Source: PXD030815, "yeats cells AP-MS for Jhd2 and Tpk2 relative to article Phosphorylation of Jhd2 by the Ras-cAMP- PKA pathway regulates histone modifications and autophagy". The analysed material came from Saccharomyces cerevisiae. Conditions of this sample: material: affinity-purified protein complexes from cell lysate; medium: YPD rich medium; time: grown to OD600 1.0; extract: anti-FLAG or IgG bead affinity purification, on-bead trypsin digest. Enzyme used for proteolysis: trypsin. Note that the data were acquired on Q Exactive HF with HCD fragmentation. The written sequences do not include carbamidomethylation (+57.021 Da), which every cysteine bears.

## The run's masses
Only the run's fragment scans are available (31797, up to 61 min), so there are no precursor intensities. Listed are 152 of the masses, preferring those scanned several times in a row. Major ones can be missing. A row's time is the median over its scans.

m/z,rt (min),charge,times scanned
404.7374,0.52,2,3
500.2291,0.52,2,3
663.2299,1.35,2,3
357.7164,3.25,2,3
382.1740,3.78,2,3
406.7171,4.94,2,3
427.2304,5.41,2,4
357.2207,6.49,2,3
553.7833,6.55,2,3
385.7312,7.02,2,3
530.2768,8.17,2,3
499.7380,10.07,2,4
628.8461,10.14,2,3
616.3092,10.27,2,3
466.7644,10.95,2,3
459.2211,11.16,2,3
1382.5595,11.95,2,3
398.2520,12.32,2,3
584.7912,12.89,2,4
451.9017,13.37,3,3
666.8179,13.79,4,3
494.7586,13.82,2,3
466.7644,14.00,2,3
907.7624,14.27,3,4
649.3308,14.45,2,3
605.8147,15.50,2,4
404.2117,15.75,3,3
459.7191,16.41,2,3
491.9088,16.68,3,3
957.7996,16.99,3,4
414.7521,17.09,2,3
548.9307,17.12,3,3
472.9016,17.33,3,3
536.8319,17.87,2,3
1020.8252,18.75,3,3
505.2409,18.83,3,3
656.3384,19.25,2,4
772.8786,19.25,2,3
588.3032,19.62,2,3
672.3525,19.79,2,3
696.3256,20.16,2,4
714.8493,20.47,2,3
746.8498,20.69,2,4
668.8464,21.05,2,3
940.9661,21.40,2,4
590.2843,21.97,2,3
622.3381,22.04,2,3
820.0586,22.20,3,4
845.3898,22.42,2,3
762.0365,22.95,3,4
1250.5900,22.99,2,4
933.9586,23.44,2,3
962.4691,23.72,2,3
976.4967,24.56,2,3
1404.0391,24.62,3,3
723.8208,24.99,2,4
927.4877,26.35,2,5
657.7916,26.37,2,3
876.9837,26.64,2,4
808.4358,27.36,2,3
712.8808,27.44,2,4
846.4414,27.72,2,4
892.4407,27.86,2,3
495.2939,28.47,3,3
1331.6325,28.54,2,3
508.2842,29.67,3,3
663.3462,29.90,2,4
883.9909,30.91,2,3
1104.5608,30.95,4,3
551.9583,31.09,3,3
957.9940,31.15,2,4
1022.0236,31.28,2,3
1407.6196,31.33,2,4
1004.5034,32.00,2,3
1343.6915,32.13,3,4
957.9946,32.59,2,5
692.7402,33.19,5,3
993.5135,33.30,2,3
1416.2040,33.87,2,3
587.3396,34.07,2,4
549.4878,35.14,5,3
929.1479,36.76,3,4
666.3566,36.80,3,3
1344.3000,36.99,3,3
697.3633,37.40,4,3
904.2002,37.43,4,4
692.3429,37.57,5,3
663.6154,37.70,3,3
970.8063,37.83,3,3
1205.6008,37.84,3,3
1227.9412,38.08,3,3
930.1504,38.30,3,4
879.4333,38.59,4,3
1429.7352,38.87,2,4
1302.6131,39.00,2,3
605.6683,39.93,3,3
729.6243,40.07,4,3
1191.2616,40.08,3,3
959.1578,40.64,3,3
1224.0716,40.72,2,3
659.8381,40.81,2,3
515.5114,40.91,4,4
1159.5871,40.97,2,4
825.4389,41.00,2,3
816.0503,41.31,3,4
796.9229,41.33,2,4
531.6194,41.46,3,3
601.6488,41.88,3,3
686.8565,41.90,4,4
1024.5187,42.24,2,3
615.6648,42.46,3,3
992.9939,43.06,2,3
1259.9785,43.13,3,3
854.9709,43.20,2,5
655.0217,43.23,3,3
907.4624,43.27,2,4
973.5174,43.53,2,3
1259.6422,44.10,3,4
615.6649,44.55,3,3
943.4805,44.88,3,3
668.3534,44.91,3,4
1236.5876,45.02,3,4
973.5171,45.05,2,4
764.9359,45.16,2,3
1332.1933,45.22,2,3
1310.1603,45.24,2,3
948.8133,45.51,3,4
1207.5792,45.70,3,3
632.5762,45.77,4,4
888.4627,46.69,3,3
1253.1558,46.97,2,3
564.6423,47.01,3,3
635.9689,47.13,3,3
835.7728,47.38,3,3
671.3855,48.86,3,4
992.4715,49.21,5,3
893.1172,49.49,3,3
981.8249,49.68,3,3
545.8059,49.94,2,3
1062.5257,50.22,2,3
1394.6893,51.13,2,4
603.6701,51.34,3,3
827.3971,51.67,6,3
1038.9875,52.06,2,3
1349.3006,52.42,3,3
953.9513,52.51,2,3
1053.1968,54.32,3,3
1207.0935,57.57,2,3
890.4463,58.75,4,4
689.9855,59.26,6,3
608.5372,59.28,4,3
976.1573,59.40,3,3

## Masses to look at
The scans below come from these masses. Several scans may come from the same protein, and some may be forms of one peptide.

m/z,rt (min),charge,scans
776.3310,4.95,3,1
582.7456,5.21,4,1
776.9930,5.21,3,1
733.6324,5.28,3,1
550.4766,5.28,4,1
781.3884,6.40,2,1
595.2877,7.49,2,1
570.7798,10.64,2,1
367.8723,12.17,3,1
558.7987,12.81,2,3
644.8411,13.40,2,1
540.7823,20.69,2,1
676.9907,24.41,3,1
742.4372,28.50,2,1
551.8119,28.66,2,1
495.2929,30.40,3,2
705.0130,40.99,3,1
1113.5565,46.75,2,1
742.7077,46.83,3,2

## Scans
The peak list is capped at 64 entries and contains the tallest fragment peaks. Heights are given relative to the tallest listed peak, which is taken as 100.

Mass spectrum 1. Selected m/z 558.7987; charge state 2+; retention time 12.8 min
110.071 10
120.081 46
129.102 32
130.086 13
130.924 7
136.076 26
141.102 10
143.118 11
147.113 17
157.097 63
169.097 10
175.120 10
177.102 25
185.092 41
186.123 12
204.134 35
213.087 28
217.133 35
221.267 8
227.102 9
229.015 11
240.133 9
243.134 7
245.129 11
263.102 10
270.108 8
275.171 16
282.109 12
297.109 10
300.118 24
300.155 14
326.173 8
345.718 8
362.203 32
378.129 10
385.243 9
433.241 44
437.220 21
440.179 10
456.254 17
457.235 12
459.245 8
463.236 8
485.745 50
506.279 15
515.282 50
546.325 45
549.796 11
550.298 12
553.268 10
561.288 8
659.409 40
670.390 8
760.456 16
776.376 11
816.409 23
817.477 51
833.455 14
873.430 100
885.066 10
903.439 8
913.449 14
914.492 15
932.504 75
Possible peptides:
  SPDGTLIASAGK (99%)
Peak labels:
- 129.102: y1-H2O
- 130.086: y1-NH3
- 147.113: y1
- 157.097: a2
- 185.092: b2
- 186.123: y2-H2O
- 204.134: y2
- 213.087: int(PD)
- 270.108: int(PDG)
- 275.171: y3
- 282.109: b3-H2O
- 300.118: b3
- 362.203: y4
- 385.243: int(GTLI)
- 433.241: y5
- 440.179: b5-H2O
- 506.279: y11-H2O^2+
- 515.282: y11^2+
- 546.325: y6
- 549.796: precursor-H2O^2+
- 550.298: precursor-H2O^2+ isotope
- 659.409: y7
- 760.456: y8
- 817.477: y9
- 914.492: y10-H2O
- 932.504: y10

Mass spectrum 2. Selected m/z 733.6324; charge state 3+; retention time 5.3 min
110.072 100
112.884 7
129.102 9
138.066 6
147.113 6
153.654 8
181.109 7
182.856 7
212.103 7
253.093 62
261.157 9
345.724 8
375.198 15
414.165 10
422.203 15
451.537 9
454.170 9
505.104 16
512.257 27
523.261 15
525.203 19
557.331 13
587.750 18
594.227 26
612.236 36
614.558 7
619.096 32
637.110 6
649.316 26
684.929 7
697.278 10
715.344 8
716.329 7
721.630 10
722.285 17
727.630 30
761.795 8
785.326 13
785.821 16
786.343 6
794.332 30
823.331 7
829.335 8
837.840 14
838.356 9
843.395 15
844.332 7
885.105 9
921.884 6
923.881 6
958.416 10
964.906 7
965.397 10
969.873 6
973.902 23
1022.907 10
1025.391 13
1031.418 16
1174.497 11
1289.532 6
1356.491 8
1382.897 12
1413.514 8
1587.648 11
Possible peptides:
  HDSNASPNSDSEDGHHHNNK (99%)
Peak labels:
- 110.072: Imm-H
- 129.102: y1-H2O
- 147.113: y1
- 212.103: int(PN)
- 253.093: b2
- 261.157: y2
- 375.198: y3
- 414.165: int(PNSD)
- 422.203: y7^2+
- 454.170: b4
- 512.257: y4
- 525.203: b5
- 587.750: y10^2+
- 594.227: b6-H2O
- 612.236: b6
- 649.316: y5
- 727.630: precursor-H2O^3+
- 785.326: y14-H2O^2+
- 785.821: y14-NH3^2+
- 794.332: y14^2+
- 823.331: b8
- 829.335: y15-NH3^2+
- 837.840: y15^2+
- 843.395: y7
- 844.332: b16^2+
- 921.884: y17-NH3^2+
- 958.416: y8
- 964.906: y18-H2O^2+
- 965.397: y18-NH3^2+
- 969.873: b18^2+
- 973.902: y18^2+
- 1022.907: y19-NH3^2+
- 1025.391: b10
- 1031.418: y19^2+
- 1174.497: y10
- 1289.532: y11
- 1356.491: b13
- 1413.514: b14
- 1587.648: y14

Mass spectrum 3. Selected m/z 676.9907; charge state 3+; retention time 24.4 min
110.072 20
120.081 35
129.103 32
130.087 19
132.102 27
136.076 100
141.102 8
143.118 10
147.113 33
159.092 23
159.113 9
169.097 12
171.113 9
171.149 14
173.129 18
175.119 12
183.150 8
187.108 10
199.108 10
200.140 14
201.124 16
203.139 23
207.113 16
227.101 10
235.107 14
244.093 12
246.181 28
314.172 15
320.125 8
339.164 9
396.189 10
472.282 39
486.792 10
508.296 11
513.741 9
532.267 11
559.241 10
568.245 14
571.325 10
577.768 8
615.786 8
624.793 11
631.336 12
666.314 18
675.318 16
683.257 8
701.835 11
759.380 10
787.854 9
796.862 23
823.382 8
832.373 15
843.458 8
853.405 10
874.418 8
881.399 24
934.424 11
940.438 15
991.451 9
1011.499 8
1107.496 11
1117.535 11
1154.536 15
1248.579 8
Possible peptides:
  GHSHIVQDCTLTADGAYAL (90%)
Peak labels:
- 110.072: Imm-H
- 132.102: y1
- 136.076: Imm-Y
- 203.139: y2
- 244.093: int(ADG)
- 532.267: b5
- 559.241: b10-H2O^2+
- 568.245: b10^2+
- 615.786: b11-H2O^2+
- 624.793: b11^2+
- 631.336: b6
- 666.314: b12-H2O^2+
- 675.318: b12^2+
- 701.835: b13-H2O^2+
- 787.854: b15-H2O^2+
- 796.862: b15^2+
- 823.382: b16-H2O^2+
- 832.373: b16^2+
- 874.418: b8
- 1248.579: b11

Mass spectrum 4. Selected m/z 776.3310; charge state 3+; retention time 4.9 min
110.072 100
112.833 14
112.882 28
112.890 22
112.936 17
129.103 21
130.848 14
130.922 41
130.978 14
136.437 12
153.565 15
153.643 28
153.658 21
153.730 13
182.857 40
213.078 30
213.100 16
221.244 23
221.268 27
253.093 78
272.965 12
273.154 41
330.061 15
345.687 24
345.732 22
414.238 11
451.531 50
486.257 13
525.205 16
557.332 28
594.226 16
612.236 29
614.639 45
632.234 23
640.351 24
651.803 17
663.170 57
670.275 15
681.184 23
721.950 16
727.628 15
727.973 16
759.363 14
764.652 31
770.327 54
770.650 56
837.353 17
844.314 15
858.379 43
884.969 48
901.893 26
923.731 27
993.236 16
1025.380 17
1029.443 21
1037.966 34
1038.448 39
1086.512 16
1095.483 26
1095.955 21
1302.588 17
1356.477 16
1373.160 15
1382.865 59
Compared with scan 2, this peptide measures about 128.10 Da heavier. The peaks in common include scan 2's b2, b5, b6, b10, b13 and b16^2+. Shifted by that mass, divided by the ion's charge: that scan's y4 to 640.351 (y5 here), y7^2+ to 486.257 (y8^2+ here), y8 to 1086.512 (y9 here), y10 to 1302.588 (y11 here), y10^2+ to 651.803 (y11^2+ here).
Possible peptides:
  HDSNASPNSDSEDGHHHNNKK (90%)
Peak labels:
- 110.072: Imm-H
- 129.103: y1-H2O
- 253.093: b2
- 486.257: y8^2+
- 525.205: b5
- 594.226: b6-H2O
- 612.236: b6
- 640.351: y5
- 651.803: y11^2+
- 770.327: precursor-H2O^3+
- 770.650: precursor-NH3^3+
- 844.314: b16^2+
- 858.379: y15^2+
- 901.893: y16^2+
- 1025.380: b10
- 1029.443: y19-NH3^2+
- 1037.966: y19^2+
- 1086.512: y9
- 1095.483: y20^2+
- 1302.588: y11
- 1356.477: b13

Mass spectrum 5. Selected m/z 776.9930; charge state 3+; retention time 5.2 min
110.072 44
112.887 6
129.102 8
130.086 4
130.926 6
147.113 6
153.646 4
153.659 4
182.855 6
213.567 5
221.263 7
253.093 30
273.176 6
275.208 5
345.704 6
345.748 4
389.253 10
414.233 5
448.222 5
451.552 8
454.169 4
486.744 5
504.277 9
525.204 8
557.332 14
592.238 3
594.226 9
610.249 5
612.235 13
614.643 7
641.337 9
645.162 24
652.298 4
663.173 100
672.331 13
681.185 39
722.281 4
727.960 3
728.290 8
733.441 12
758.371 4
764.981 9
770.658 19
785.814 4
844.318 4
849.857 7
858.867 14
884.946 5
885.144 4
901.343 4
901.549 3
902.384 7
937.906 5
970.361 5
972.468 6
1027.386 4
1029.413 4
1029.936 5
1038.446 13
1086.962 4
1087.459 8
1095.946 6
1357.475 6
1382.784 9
Possible peptides:
  HDSNASPNSDSEDGHHHN[+0.9840]NKK with an M+1 precursor (80%)
  HDSNASPNSDSEDGHHHNN[+0.9840]KK with an M+1 precursor (10%)
Peak labels, assuming the first:
- 110.072: Imm-H
- 129.102: y1-H2O
- 130.086: y1-NH3
- 147.113: y1
- 253.093: b2
- 275.208: y2
- 389.253: y3
- 454.169: b4
- 486.744: y8^2+
- 504.277: y4
- 525.204: b5
- 594.226: b6-H2O
- 612.235: b6
- 641.337: y5
- 652.298: y11^2+
- 770.658: precursor-H2O^3+
- 844.318: b16^2+
- 849.857: y15-H2O^2+
- 858.867: y15^2+
- 902.384: y16^2+
- 937.906: y17^2+
- 970.361: b18^2+
- 972.468: y8
- 1027.386: b19^2+
- 1029.936: y19-NH3^2+
- 1038.446: y19^2+
- 1086.962: y20-H2O^2+
- 1087.459: y20-H2O^2+ isotope
- 1095.946: y20^2+

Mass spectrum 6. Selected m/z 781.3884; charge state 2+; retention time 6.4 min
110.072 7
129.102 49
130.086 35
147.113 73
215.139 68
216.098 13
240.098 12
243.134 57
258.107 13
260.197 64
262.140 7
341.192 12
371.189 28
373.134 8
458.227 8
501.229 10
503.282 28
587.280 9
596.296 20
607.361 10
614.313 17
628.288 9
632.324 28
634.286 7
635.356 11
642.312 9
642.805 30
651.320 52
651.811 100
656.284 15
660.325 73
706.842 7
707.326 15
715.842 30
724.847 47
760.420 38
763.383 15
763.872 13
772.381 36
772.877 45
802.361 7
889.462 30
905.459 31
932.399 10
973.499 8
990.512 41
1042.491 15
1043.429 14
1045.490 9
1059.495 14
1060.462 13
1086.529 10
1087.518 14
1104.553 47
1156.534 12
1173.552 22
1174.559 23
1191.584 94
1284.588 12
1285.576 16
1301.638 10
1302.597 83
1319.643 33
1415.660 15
Possible peptides:
  LEQSNTEKENEIK (99%)
Peak labels:
- 129.102: y1-H2O
- 130.086: y1-NH3
- 147.113: y1
- 215.139: a2
- 216.098: int(QS)
- 240.098: int(EQ-H2O)
- 243.134: b2
- 258.107: int(EQ)
- 260.197: y2
- 371.189: b3
- 373.134: int(ENE)
- 458.227: b4
- 501.229: int(EKEN)
- 503.282: y4
- 596.296: y10^2+
- 614.313: y5-H2O
- 632.324: y5
- 651.320: y11-H2O^2+
- 651.811: y11-NH3^2+
- 656.284: b6-NH3
- 660.325: y11^2+
- 715.842: y12-H2O^2+
- 724.847: y12^2+
- 760.420: y6
- 772.381: precursor-H2O^2+
- 772.877: precursor-NH3^2+
- 802.361: b7
- 889.462: y7
- 990.512: y8
- 1059.495: b9
- 1087.518: y9-NH3
- 1104.553: y9
- 1174.559: y10-NH3
- 1191.584: y10
- 1301.638: y11-H2O
- 1319.643: y11
- 1415.660: b12

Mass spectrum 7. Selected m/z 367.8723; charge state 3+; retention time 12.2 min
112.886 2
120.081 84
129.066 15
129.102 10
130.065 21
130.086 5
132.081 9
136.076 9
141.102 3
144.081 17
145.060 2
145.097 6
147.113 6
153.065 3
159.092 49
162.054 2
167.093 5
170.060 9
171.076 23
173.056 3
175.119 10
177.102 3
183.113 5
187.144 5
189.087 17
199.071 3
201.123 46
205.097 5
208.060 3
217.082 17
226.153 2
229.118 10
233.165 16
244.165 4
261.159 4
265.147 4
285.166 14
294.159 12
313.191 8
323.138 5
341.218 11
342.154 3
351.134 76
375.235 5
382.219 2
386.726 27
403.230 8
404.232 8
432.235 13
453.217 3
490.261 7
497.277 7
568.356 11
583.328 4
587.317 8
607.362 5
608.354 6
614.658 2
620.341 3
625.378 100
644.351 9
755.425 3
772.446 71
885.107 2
Possible peptides:
  TDIFGARPPK (99%)
Peak labels:
- 120.081: Imm-F
- 129.066: int(GA)
- 129.102: y1-H2O
- 130.086: y1-NH3
- 147.113: y1
- 177.102: int(FG-CO)
- 189.087: a2
- 199.071: b2-H2O
- 201.123: int(DI-CO)
- 205.097: int(FG)
- 217.082: b2
- 226.153: y2-H2O
- 229.118: int(DI)
- 233.165: int(IF-CO)
- 244.165: y2
- 261.159: int(IF)
- 285.166: int(GAR)
- 313.191: y6^2+
- 341.218: y3
- 382.219: int(GARP)
- 386.726: y7^2+
- 432.235: int(FGAR)
- 568.356: y5
- 608.354: y6-NH3
- 625.378: y6
- 755.425: y7-NH3
- 772.446: y7

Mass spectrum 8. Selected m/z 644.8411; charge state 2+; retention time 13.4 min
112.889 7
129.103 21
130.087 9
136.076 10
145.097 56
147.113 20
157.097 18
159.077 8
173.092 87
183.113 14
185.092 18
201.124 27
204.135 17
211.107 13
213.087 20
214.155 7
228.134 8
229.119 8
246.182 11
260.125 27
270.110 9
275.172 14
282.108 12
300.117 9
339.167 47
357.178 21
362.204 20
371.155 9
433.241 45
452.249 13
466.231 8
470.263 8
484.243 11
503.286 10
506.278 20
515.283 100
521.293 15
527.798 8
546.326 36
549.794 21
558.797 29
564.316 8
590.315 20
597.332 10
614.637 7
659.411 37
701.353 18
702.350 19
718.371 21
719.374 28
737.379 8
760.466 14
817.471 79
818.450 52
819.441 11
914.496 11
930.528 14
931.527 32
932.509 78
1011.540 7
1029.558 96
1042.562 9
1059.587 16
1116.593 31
Relative to scan 1, this peptide measures about 172.08 Da heavier. Recurring here: that scan's y4, y5, y6, y7, y8, y9, y10 and y11^2+. Moved by the same mass: that scan's b2 to 357.178 (b4 here).
Possible peptides:
  TASPDGTLIASAGK (99%)
Peak labels:
- 129.103: y1-H2O
- 130.087: y1-NH3
- 145.097: a2
- 147.113: y1
- 157.097: int(SP-CO)
- 159.077: int(AS)
- 173.092: b2
- 185.092: int(SP)
- 204.135: y2
- 213.087: int(PD)
- 260.125: b3
- 270.110: int(PDG)
- 275.172: y3
- 282.108: int(SPD-H2O)
- 300.117: int(SPD)
- 339.167: b4-H2O
- 357.178: b4
- 362.204: y4
- 371.155: int(ASPD)
- 433.241: y5
- 484.243: int(PDGTL)
- 506.278: y11-H2O^2+
- 515.283: y11^2+
- 546.326: y6
- 549.794: y12-H2O^2+
- 558.797: y12^2+
- 659.411: y7
- 760.466: y8
- 817.471: y9
- 914.496: y10-H2O
- 932.509: y10
- 1011.540: y11-H2O
- 1029.558: y11
- 1116.593: y12

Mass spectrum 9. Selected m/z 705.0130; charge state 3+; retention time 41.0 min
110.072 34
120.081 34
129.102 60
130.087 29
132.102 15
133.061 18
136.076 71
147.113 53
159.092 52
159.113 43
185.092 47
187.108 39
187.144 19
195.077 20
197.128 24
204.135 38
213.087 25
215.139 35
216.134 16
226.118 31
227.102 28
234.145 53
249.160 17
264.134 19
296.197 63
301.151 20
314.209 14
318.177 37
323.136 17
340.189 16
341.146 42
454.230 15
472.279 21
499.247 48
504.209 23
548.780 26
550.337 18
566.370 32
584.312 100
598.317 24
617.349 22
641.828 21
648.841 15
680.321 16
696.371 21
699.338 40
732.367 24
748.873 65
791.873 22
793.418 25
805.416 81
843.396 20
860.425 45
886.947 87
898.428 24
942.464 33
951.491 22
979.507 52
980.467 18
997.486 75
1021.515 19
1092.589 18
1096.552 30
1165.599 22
Possible peptides:
  DPQYLVDDLRPEFAGYSK (99%)
Peak labels:
- 120.081: Imm-F
- 129.102: y1-H2O
- 130.087: y1-NH3
- 136.076: Imm-Y
- 147.113: y1
- 185.092: a2
- 195.077: b2-H2O
- 213.087: b2
- 216.134: y2-H2O
- 226.118: int(PQ)
- 227.102: int(PE)
- 234.145: y2
- 323.136: b3-H2O
- 341.146: b3
- 454.230: y4
- 504.209: b4
- 584.312: y10^2+
- 641.828: y11^2+
- 699.338: y12^2+
- 748.873: y13^2+
- 805.416: y14^2+
- 886.947: y15^2+
- 898.428: y8
- 942.464: y16-NH3^2+

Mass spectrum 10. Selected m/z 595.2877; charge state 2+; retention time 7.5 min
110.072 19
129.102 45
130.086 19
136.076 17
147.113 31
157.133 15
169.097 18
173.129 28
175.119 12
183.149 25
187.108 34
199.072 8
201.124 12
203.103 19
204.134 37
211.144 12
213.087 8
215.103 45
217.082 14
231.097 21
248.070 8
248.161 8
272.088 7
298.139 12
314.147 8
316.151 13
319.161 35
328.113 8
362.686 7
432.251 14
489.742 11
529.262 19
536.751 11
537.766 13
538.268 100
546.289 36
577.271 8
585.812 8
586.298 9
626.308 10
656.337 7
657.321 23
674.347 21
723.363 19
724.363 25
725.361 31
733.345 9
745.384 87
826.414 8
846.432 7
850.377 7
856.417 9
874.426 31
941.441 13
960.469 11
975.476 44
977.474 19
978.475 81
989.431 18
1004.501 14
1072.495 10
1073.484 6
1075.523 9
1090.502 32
Possible peptides:
  VDTEAQNIDGK (99%)
Peak labels:
- 129.102: y1-H2O
- 130.086: y1-NH3
- 147.113: y1
- 187.108: a2
- 199.072: int(DT-H2O)
- 203.103: int(TE-CO)
- 204.134: y2
- 213.087: int(TE-H2O)
- 215.103: b2
- 217.082: int(DT)
- 231.097: int(TE)
- 298.139: b3-H2O
- 314.147: int(AQN)
- 316.151: b3
- 319.161: y3
- 529.262: y5-NH3
- 536.751: y10-H2O^2+
- 546.289: y5
- 656.337: y6-H2O
- 657.321: y6-NH3
- 674.347: y6
- 745.384: y7
- 856.417: y8-H2O
- 874.426: y8
- 975.476: y9
- 1072.495: y10-H2O
- 1073.484: y10-NH3
- 1090.502: y10

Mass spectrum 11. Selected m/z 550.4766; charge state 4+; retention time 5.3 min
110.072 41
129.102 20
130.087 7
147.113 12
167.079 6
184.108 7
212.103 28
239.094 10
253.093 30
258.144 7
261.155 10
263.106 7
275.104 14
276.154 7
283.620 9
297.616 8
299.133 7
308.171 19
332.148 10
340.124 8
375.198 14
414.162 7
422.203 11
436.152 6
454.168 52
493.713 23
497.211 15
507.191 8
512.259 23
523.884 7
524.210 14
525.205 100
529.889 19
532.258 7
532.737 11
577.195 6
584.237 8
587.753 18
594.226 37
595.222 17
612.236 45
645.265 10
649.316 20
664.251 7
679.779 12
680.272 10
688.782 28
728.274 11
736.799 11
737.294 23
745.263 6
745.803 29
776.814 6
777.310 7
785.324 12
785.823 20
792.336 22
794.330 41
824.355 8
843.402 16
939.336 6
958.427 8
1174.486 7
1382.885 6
Same neutral mass as scan 2, at another charge and at about the same time. The peaks in common include scan 2's y3, y4, y5, y7, y7^2+, y8, y10^2+ and y14^2+.
Possible peptides:
  HDSNASPNSDSEDGHHHNNK (99%)
Peak labels:
- 110.072: Imm-H
- 129.102: y1-H2O
- 130.087: y1-NH3
- 147.113: y1
- 184.108: int(PN-CO)
- 212.103: int(PN)
- 253.093: b2
- 261.155: y2
- 263.106: b5^2+
- 297.616: b6-H2O^2+
- 299.133: int(SPN)
- 332.148: int(GHH)
- 340.124: b3
- 375.198: y3
- 414.162: int(PNSD)
- 422.203: y7^2+
- 454.168: b4
- 497.211: a5
- 507.191: b5-H2O
- 512.259: y4
- 525.205: b5
- 529.889: y14^3+
- 584.237: a6
- 587.753: y10^2+
- 594.226: b6-H2O
- 612.236: b6
- 645.265: y11^2+
- 649.316: y5
- 679.779: y12-H2O^2+
- 680.272: y12-NH3^2+
- 688.782: y12^2+
- 736.799: y13-H2O^2+
- 737.294: y13-NH3^2+
- 745.803: y13^2+
- 785.324: y14-H2O^2+
- 785.823: y14-NH3^2+
- 794.330: y14^2+
- 843.402: y7
- 958.427: y8

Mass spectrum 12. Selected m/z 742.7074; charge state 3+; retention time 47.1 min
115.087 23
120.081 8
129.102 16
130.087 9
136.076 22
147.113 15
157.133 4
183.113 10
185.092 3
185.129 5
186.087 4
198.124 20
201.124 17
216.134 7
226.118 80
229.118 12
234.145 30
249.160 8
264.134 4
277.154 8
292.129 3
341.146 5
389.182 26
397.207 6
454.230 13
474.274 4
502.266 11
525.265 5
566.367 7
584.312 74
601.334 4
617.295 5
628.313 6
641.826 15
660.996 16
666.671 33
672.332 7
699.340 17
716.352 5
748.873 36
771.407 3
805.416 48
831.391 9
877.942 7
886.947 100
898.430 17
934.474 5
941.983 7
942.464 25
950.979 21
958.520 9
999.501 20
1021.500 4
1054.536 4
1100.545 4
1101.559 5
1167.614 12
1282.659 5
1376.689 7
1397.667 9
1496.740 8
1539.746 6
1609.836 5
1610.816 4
Relative to scan 9, this peptide measures about 113.08 Da heavier. Shared peaks include scan 9's y1, y2, y8, y10^2+, y11^2+, y12^2+, y13^2+ and y14^2+. Shifted by that mass: scan 9's b3 to 454.230 (b4 here), b4 to 617.295 (b5 here).
Possible peptides:
  LDPQYLVDDLRPEFAGYSK (99%)
Peak labels:
- 120.081: Imm-F
- 129.102: y1-H2O
- 130.087: y1-NH3
- 136.076: Imm-Y
- 147.113: y1
- 198.124: int(PQ-CO)
- 201.124: a2
- 216.134: y2-H2O
- 226.118: int(PQ)
- 229.118: b2
- 234.145: y2
- 249.160: int(YL-CO)
- 264.134: int(QY-CO)
- 277.154: int(YL)
- 292.129: int(QY)
- 341.146: int(DPQ)
- 389.182: int(PQY)
- 397.207: y3
- 454.230: b4
- 502.266: int(PQYL)
- 525.265: y5
- 584.312: y10^2+
- 601.334: int(PQYLV)
- 617.295: b5
- 641.826: y11^2+
- 666.671: y17^3+
- 672.332: y6
- 699.340: y12^2+
- 748.873: y13^2+
- 805.416: y14^2+
- 877.942: b15-H2O^2+
- 886.947: b15^2+
- 898.430: y8
- 942.464: y16-NH3^2+
- 950.979: y16^2+
- 999.501: y17^2+
- 1054.536: y9
- 1167.614: y10
- 1397.667: y12
- 1496.740: y13
- 1609.836: y14

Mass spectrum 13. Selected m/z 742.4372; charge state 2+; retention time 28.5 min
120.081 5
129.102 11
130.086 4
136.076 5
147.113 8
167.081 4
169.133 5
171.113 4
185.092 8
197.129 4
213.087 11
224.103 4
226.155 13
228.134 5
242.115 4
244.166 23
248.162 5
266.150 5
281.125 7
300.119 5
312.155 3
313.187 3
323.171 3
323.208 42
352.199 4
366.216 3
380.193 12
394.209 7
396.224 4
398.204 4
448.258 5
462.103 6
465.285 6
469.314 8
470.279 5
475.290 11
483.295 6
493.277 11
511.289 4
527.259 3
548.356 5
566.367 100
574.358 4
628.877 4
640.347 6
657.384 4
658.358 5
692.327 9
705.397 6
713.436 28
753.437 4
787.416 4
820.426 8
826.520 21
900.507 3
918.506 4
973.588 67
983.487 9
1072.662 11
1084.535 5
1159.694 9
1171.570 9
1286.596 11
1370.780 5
Possible peptides:
  LGGPSVFIFPPKPK (99%)
Peak labels:
- 120.081: Imm-F
- 129.102: y1-H2O
- 130.086: y1-NH3
- 147.113: y1
- 167.081: int(PS-H2O)
- 171.113: b2
- 185.092: int(PS)
- 224.103: int(GPS-H2O)
- 226.155: y2-H2O
- 228.134: b3
- 242.115: int(GPS)
- 244.166: y2
- 323.208: int(PPK)
- 394.209: b5-H2O
- 469.314: y4
- 470.279: int(FPPK)
- 483.295: a6
- 493.277: b6-H2O
- 511.289: b6
- 566.367: y5
- 628.877: y11^2+
- 640.347: b7-H2O
- 657.384: y12^2+
- 658.358: b7
- 713.436: y6
- 753.437: b8-H2O
- 826.520: y7
- 900.507: b9-H2O
- 918.506: b9
- 973.588: y8
- 1072.662: y9
- 1159.694: y10
- 1370.780: y13

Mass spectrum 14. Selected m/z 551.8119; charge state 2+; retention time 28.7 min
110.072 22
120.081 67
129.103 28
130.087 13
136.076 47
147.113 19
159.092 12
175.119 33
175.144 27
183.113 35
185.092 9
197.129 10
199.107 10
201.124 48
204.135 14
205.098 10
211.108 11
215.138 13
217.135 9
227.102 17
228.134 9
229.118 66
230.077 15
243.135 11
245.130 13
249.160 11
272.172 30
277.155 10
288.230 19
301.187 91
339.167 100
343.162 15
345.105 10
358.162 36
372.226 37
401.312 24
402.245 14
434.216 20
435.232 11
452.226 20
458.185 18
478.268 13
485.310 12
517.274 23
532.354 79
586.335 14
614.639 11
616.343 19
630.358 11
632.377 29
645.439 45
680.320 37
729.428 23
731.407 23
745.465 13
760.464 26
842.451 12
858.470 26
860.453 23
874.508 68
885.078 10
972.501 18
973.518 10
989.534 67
Possible peptides:
  LDELFIAPGK (99%)
Peak labels:
- 120.081: Imm-F
- 129.103: y1-H2O
- 130.087: y1-NH3
- 147.113: y1
- 201.124: a2
- 204.135: y2
- 211.108: b2-H2O
- 229.118: b2
- 301.187: y3
- 358.162: b3
- 372.226: y4
- 485.310: y5
- 632.377: y6
- 731.407: b6
- 745.465: y7
- 874.508: y8
- 972.501: y9-NH3
- 989.534: y9

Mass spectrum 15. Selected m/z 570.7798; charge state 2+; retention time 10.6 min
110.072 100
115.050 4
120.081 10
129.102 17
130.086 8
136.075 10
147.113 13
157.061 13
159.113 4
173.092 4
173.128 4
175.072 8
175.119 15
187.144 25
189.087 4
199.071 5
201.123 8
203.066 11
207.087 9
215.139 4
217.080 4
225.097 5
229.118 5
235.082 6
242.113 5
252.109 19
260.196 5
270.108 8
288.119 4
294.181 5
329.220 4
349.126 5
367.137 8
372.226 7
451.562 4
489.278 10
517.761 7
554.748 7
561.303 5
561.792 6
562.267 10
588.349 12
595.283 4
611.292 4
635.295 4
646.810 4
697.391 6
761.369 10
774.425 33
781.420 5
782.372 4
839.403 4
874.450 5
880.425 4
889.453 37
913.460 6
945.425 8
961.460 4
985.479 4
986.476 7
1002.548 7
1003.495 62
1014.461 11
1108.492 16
Possible peptides:
  HNDWVSQVR (99%)
Peak labels:
- 110.072: Imm-H
- 175.119: y1
- 235.082: b2-NH3
- 252.109: b2
- 349.126: b3-H2O
- 367.137: b3
- 489.278: y4
- 562.267: precursor-NH3^2+
- 588.349: y5
- 774.425: y6
- 889.453: y7
- 985.479: y8-H2O
- 986.476: y8-NH3
- 1003.495: y8

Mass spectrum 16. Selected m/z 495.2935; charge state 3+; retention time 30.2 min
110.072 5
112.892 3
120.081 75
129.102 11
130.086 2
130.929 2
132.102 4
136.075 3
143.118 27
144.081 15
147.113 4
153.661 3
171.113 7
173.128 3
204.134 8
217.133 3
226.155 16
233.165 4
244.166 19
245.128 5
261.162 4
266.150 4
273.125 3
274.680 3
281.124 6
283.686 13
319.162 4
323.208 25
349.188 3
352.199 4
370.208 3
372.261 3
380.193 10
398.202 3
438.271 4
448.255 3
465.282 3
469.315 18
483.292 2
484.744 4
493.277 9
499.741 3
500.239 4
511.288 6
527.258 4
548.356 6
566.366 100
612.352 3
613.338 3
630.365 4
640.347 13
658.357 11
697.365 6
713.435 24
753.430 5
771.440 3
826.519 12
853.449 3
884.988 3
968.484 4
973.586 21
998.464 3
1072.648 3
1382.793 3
Same neutral mass as scan 13, at another charge, but 2 min later. Shared peaks include that scan's y1, y2, y4, y5, y6, y7, y8 and y9.
Possible peptides:
  LGGPSVFIFPPKPK (99%)
Peak labels:
- 120.081: Imm-F
- 129.102: y1-H2O
- 130.086: y1-NH3
- 143.118: a2
- 147.113: y1
- 171.113: b2
- 217.133: int(FP-CO)
- 226.155: y2-H2O
- 233.165: int(FI-CO)
- 244.166: y2
- 245.128: int(FP)
- 261.162: int(FI)
- 283.686: y5^2+
- 323.208: int(PPK)
- 372.261: y3
- 469.315: y4
- 483.292: a6
- 493.277: b6-H2O
- 511.288: b6
- 566.366: y5
- 630.365: a7
- 640.347: b7-H2O
- 658.357: b7
- 713.435: y6
- 753.430: b8-H2O
- 771.440: b8
- 826.519: y7
- 973.586: y8
- 1072.648: y9

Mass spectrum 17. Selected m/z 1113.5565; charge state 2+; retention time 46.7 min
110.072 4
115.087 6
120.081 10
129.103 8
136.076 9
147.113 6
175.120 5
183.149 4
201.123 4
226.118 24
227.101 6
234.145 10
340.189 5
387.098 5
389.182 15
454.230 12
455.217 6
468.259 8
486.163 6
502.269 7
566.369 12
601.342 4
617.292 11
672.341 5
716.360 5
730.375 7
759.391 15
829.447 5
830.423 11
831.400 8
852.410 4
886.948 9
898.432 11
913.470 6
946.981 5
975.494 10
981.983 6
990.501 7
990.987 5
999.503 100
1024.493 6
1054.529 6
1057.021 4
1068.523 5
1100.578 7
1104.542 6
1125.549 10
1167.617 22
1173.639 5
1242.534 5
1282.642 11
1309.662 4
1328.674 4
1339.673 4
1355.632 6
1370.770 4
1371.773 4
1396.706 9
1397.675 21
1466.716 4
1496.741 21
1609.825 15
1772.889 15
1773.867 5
Same neutral mass as scan 12, in a different charge state and at about the same time. The peaks in common include that scan's y6, y8, y9, y10, y12, y13, y14 and y17^2+.
Possible peptides:
  LDPQYLVDDLRPEFAGYSK (99%)
Peak labels:
- 120.081: Imm-F
- 129.103: y1-H2O
- 136.076: Imm-Y
- 147.113: y1
- 201.123: a2
- 226.118: int(PQ)
- 227.101: int(PE)
- 234.145: y2
- 389.182: int(PQY)
- 454.230: b4
- 502.269: int(PQYL)
- 617.292: b5
- 672.341: y6
- 716.360: int(PQYLVD)
- 730.375: b6
- 829.447: b7
- 886.948: b15^2+
- 898.432: y8
- 990.501: y17-H2O^2+
- 990.987: y17-NH3^2+
- 999.503: y17^2+
- 1054.529: y9
- 1057.021: y18^2+
- 1167.617: y10
- 1282.642: y11
- 1397.675: y12
- 1496.741: y13
- 1609.825: y14
- 1772.889: b15

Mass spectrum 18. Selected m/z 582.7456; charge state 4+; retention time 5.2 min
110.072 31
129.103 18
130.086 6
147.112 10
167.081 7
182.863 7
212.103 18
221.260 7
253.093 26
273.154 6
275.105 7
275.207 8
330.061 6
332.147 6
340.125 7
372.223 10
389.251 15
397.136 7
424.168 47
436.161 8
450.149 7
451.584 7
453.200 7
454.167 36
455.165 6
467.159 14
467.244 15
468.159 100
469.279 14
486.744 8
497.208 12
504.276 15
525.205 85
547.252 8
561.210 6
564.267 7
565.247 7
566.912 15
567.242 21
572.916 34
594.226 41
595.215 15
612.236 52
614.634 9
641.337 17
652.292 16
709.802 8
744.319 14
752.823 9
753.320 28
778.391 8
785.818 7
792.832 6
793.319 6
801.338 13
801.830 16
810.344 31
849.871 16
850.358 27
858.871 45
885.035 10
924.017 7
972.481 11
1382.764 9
Relative to scan 4, the neutral mass is about 0.98 Da heavier. Recurring here: that scan's b2, b5 and b6. Shifted by that mass, divided by the ion's charge: scan 4's y5 to 641.337, y8^2+ to 486.744, y11^2+ to 652.292, y15^2+ to 858.871.
Possible peptides:
  HDSNASPNSDSEDGHHHN[+0.9840]NKK (95%)
Peak labels:
- 110.072: Imm-H
- 129.103: y1-H2O
- 130.086: y1-NH3
- 147.112: y1
- 212.103: int(PN)
- 253.093: b2
- 275.207: y2
- 332.147: int(GHH)
- 340.125: b3
- 372.223: y3-NH3
- 389.251: y3
- 436.161: b4-H2O
- 454.167: b4
- 486.744: y8^2+
- 497.208: a5
- 504.276: y4
- 525.205: b5
- 572.916: y15^3+
- 594.226: b6-H2O
- 595.215: b6-NH3
- 612.236: b6
- 641.337: y5
- 652.292: y11^2+
- 709.802: y12^2+
- 744.319: y13-H2O^2+
- 753.320: y13^2+
- 778.391: y6
- 801.338: y14-H2O^2+
- 801.830: y14-NH3^2+
- 810.344: y14^2+
- 849.871: y15-H2O^2+
- 850.358: y15-NH3^2+
- 858.871: y15^2+
- 972.481: y8

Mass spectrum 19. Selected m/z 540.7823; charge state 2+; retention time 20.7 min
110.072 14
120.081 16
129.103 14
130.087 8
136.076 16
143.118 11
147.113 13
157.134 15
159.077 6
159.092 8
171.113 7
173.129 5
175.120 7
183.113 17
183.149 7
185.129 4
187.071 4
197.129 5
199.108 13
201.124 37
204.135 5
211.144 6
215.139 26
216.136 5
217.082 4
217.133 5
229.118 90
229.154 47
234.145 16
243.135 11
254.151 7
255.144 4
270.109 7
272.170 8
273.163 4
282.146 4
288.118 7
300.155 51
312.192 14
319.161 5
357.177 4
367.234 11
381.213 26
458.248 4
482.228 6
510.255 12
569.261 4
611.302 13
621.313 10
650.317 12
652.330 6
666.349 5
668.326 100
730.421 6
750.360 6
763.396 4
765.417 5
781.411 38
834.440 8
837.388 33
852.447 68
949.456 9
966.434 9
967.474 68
Possible peptides:
  IDALGTEFSK (99%)
Peak labels:
- 120.081: Imm-F
- 129.103: y1-H2O
- 130.087: y1-NH3
- 143.118: int(LG-CO)
- 147.113: y1
- 157.134: int(AL-CO)
- 159.077: int(GT)
- 171.113: int(LG)
- 185.129: int(AL)
- 187.071: int(DA)
- 201.124: a2
- 216.136: y2-H2O
- 229.118: b2
- 234.145: y2
- 270.109: int(GTE-H2O)
- 282.146: b3-H2O
- 288.118: int(GTE)
- 300.155: b3
- 357.177: int(DALG)
- 381.213: y3
- 510.255: y4
- 611.302: y5
- 650.317: y6-H2O
- 668.326: y6
- 763.396: y7-H2O
- 781.411: y7
- 834.440: y8-H2O
- 852.447: y8
- 949.456: y9-H2O
- 967.474: y9

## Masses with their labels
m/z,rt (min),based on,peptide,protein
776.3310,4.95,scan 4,HDSNASPNSDSEDGHHHNNKK,OM14
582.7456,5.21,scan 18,HDSNASPNSDSEDGHHHN[+0.9840]NKK,OM14
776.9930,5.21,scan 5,HDSNASPNSDSEDGHHHN[+0.9840]NKK with an M+1 precursor (uncertain),OM14
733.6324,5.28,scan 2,HDSNASPNSDSEDGHHHNNK,OM14
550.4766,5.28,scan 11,HDSNASPNSDSEDGHHHNNK,OM14
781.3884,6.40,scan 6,LEQSNTEKENEIK,TPM2
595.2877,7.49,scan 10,VDTEAQNIDGK,CCT2
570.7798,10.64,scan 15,HNDWVSQVR,ASC1
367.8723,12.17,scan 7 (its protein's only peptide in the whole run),TDIFGARPPK,YBL036C (rests on one peptide)
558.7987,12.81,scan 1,SPDGTLIASAGK,ASC1
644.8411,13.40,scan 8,TASPDGTLIASAGK,ASC1
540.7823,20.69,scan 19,IDALGTEFSK,SCL1
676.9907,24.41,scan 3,GHSHIVQDCTLTADGAYAL,ASC1
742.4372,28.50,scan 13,LGGPSVFIFPPKPK,-
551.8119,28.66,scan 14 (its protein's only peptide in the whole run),LDELFIAPGK,NOP1 (rests on one peptide)
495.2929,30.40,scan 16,LGGPSVFIFPPKPK,-
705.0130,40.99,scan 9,DPQYLVDDLRPEFAGYSK,ASC1
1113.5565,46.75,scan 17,LDPQYLVDDLRPEFAGYSK,ASC1
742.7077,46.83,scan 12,LDPQYLVDDLRPEFAGYSK,ASC1

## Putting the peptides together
- Scans 1, 3, 8, 9, 12, 15 and 17: 6 peptides of Small ribosomal subunit protein RACK1 (ASC1, P38011). These scans cover residues 63-81, 147-155, 203-216 and 265-283 of its 319 residues.
- Scans 2, 4, 5, 11 and 18: 2 peptides of Mitochondrial outer membrane protein OM14 (OM14, P38325). These scans cover residues 7-27 of its 134 residues.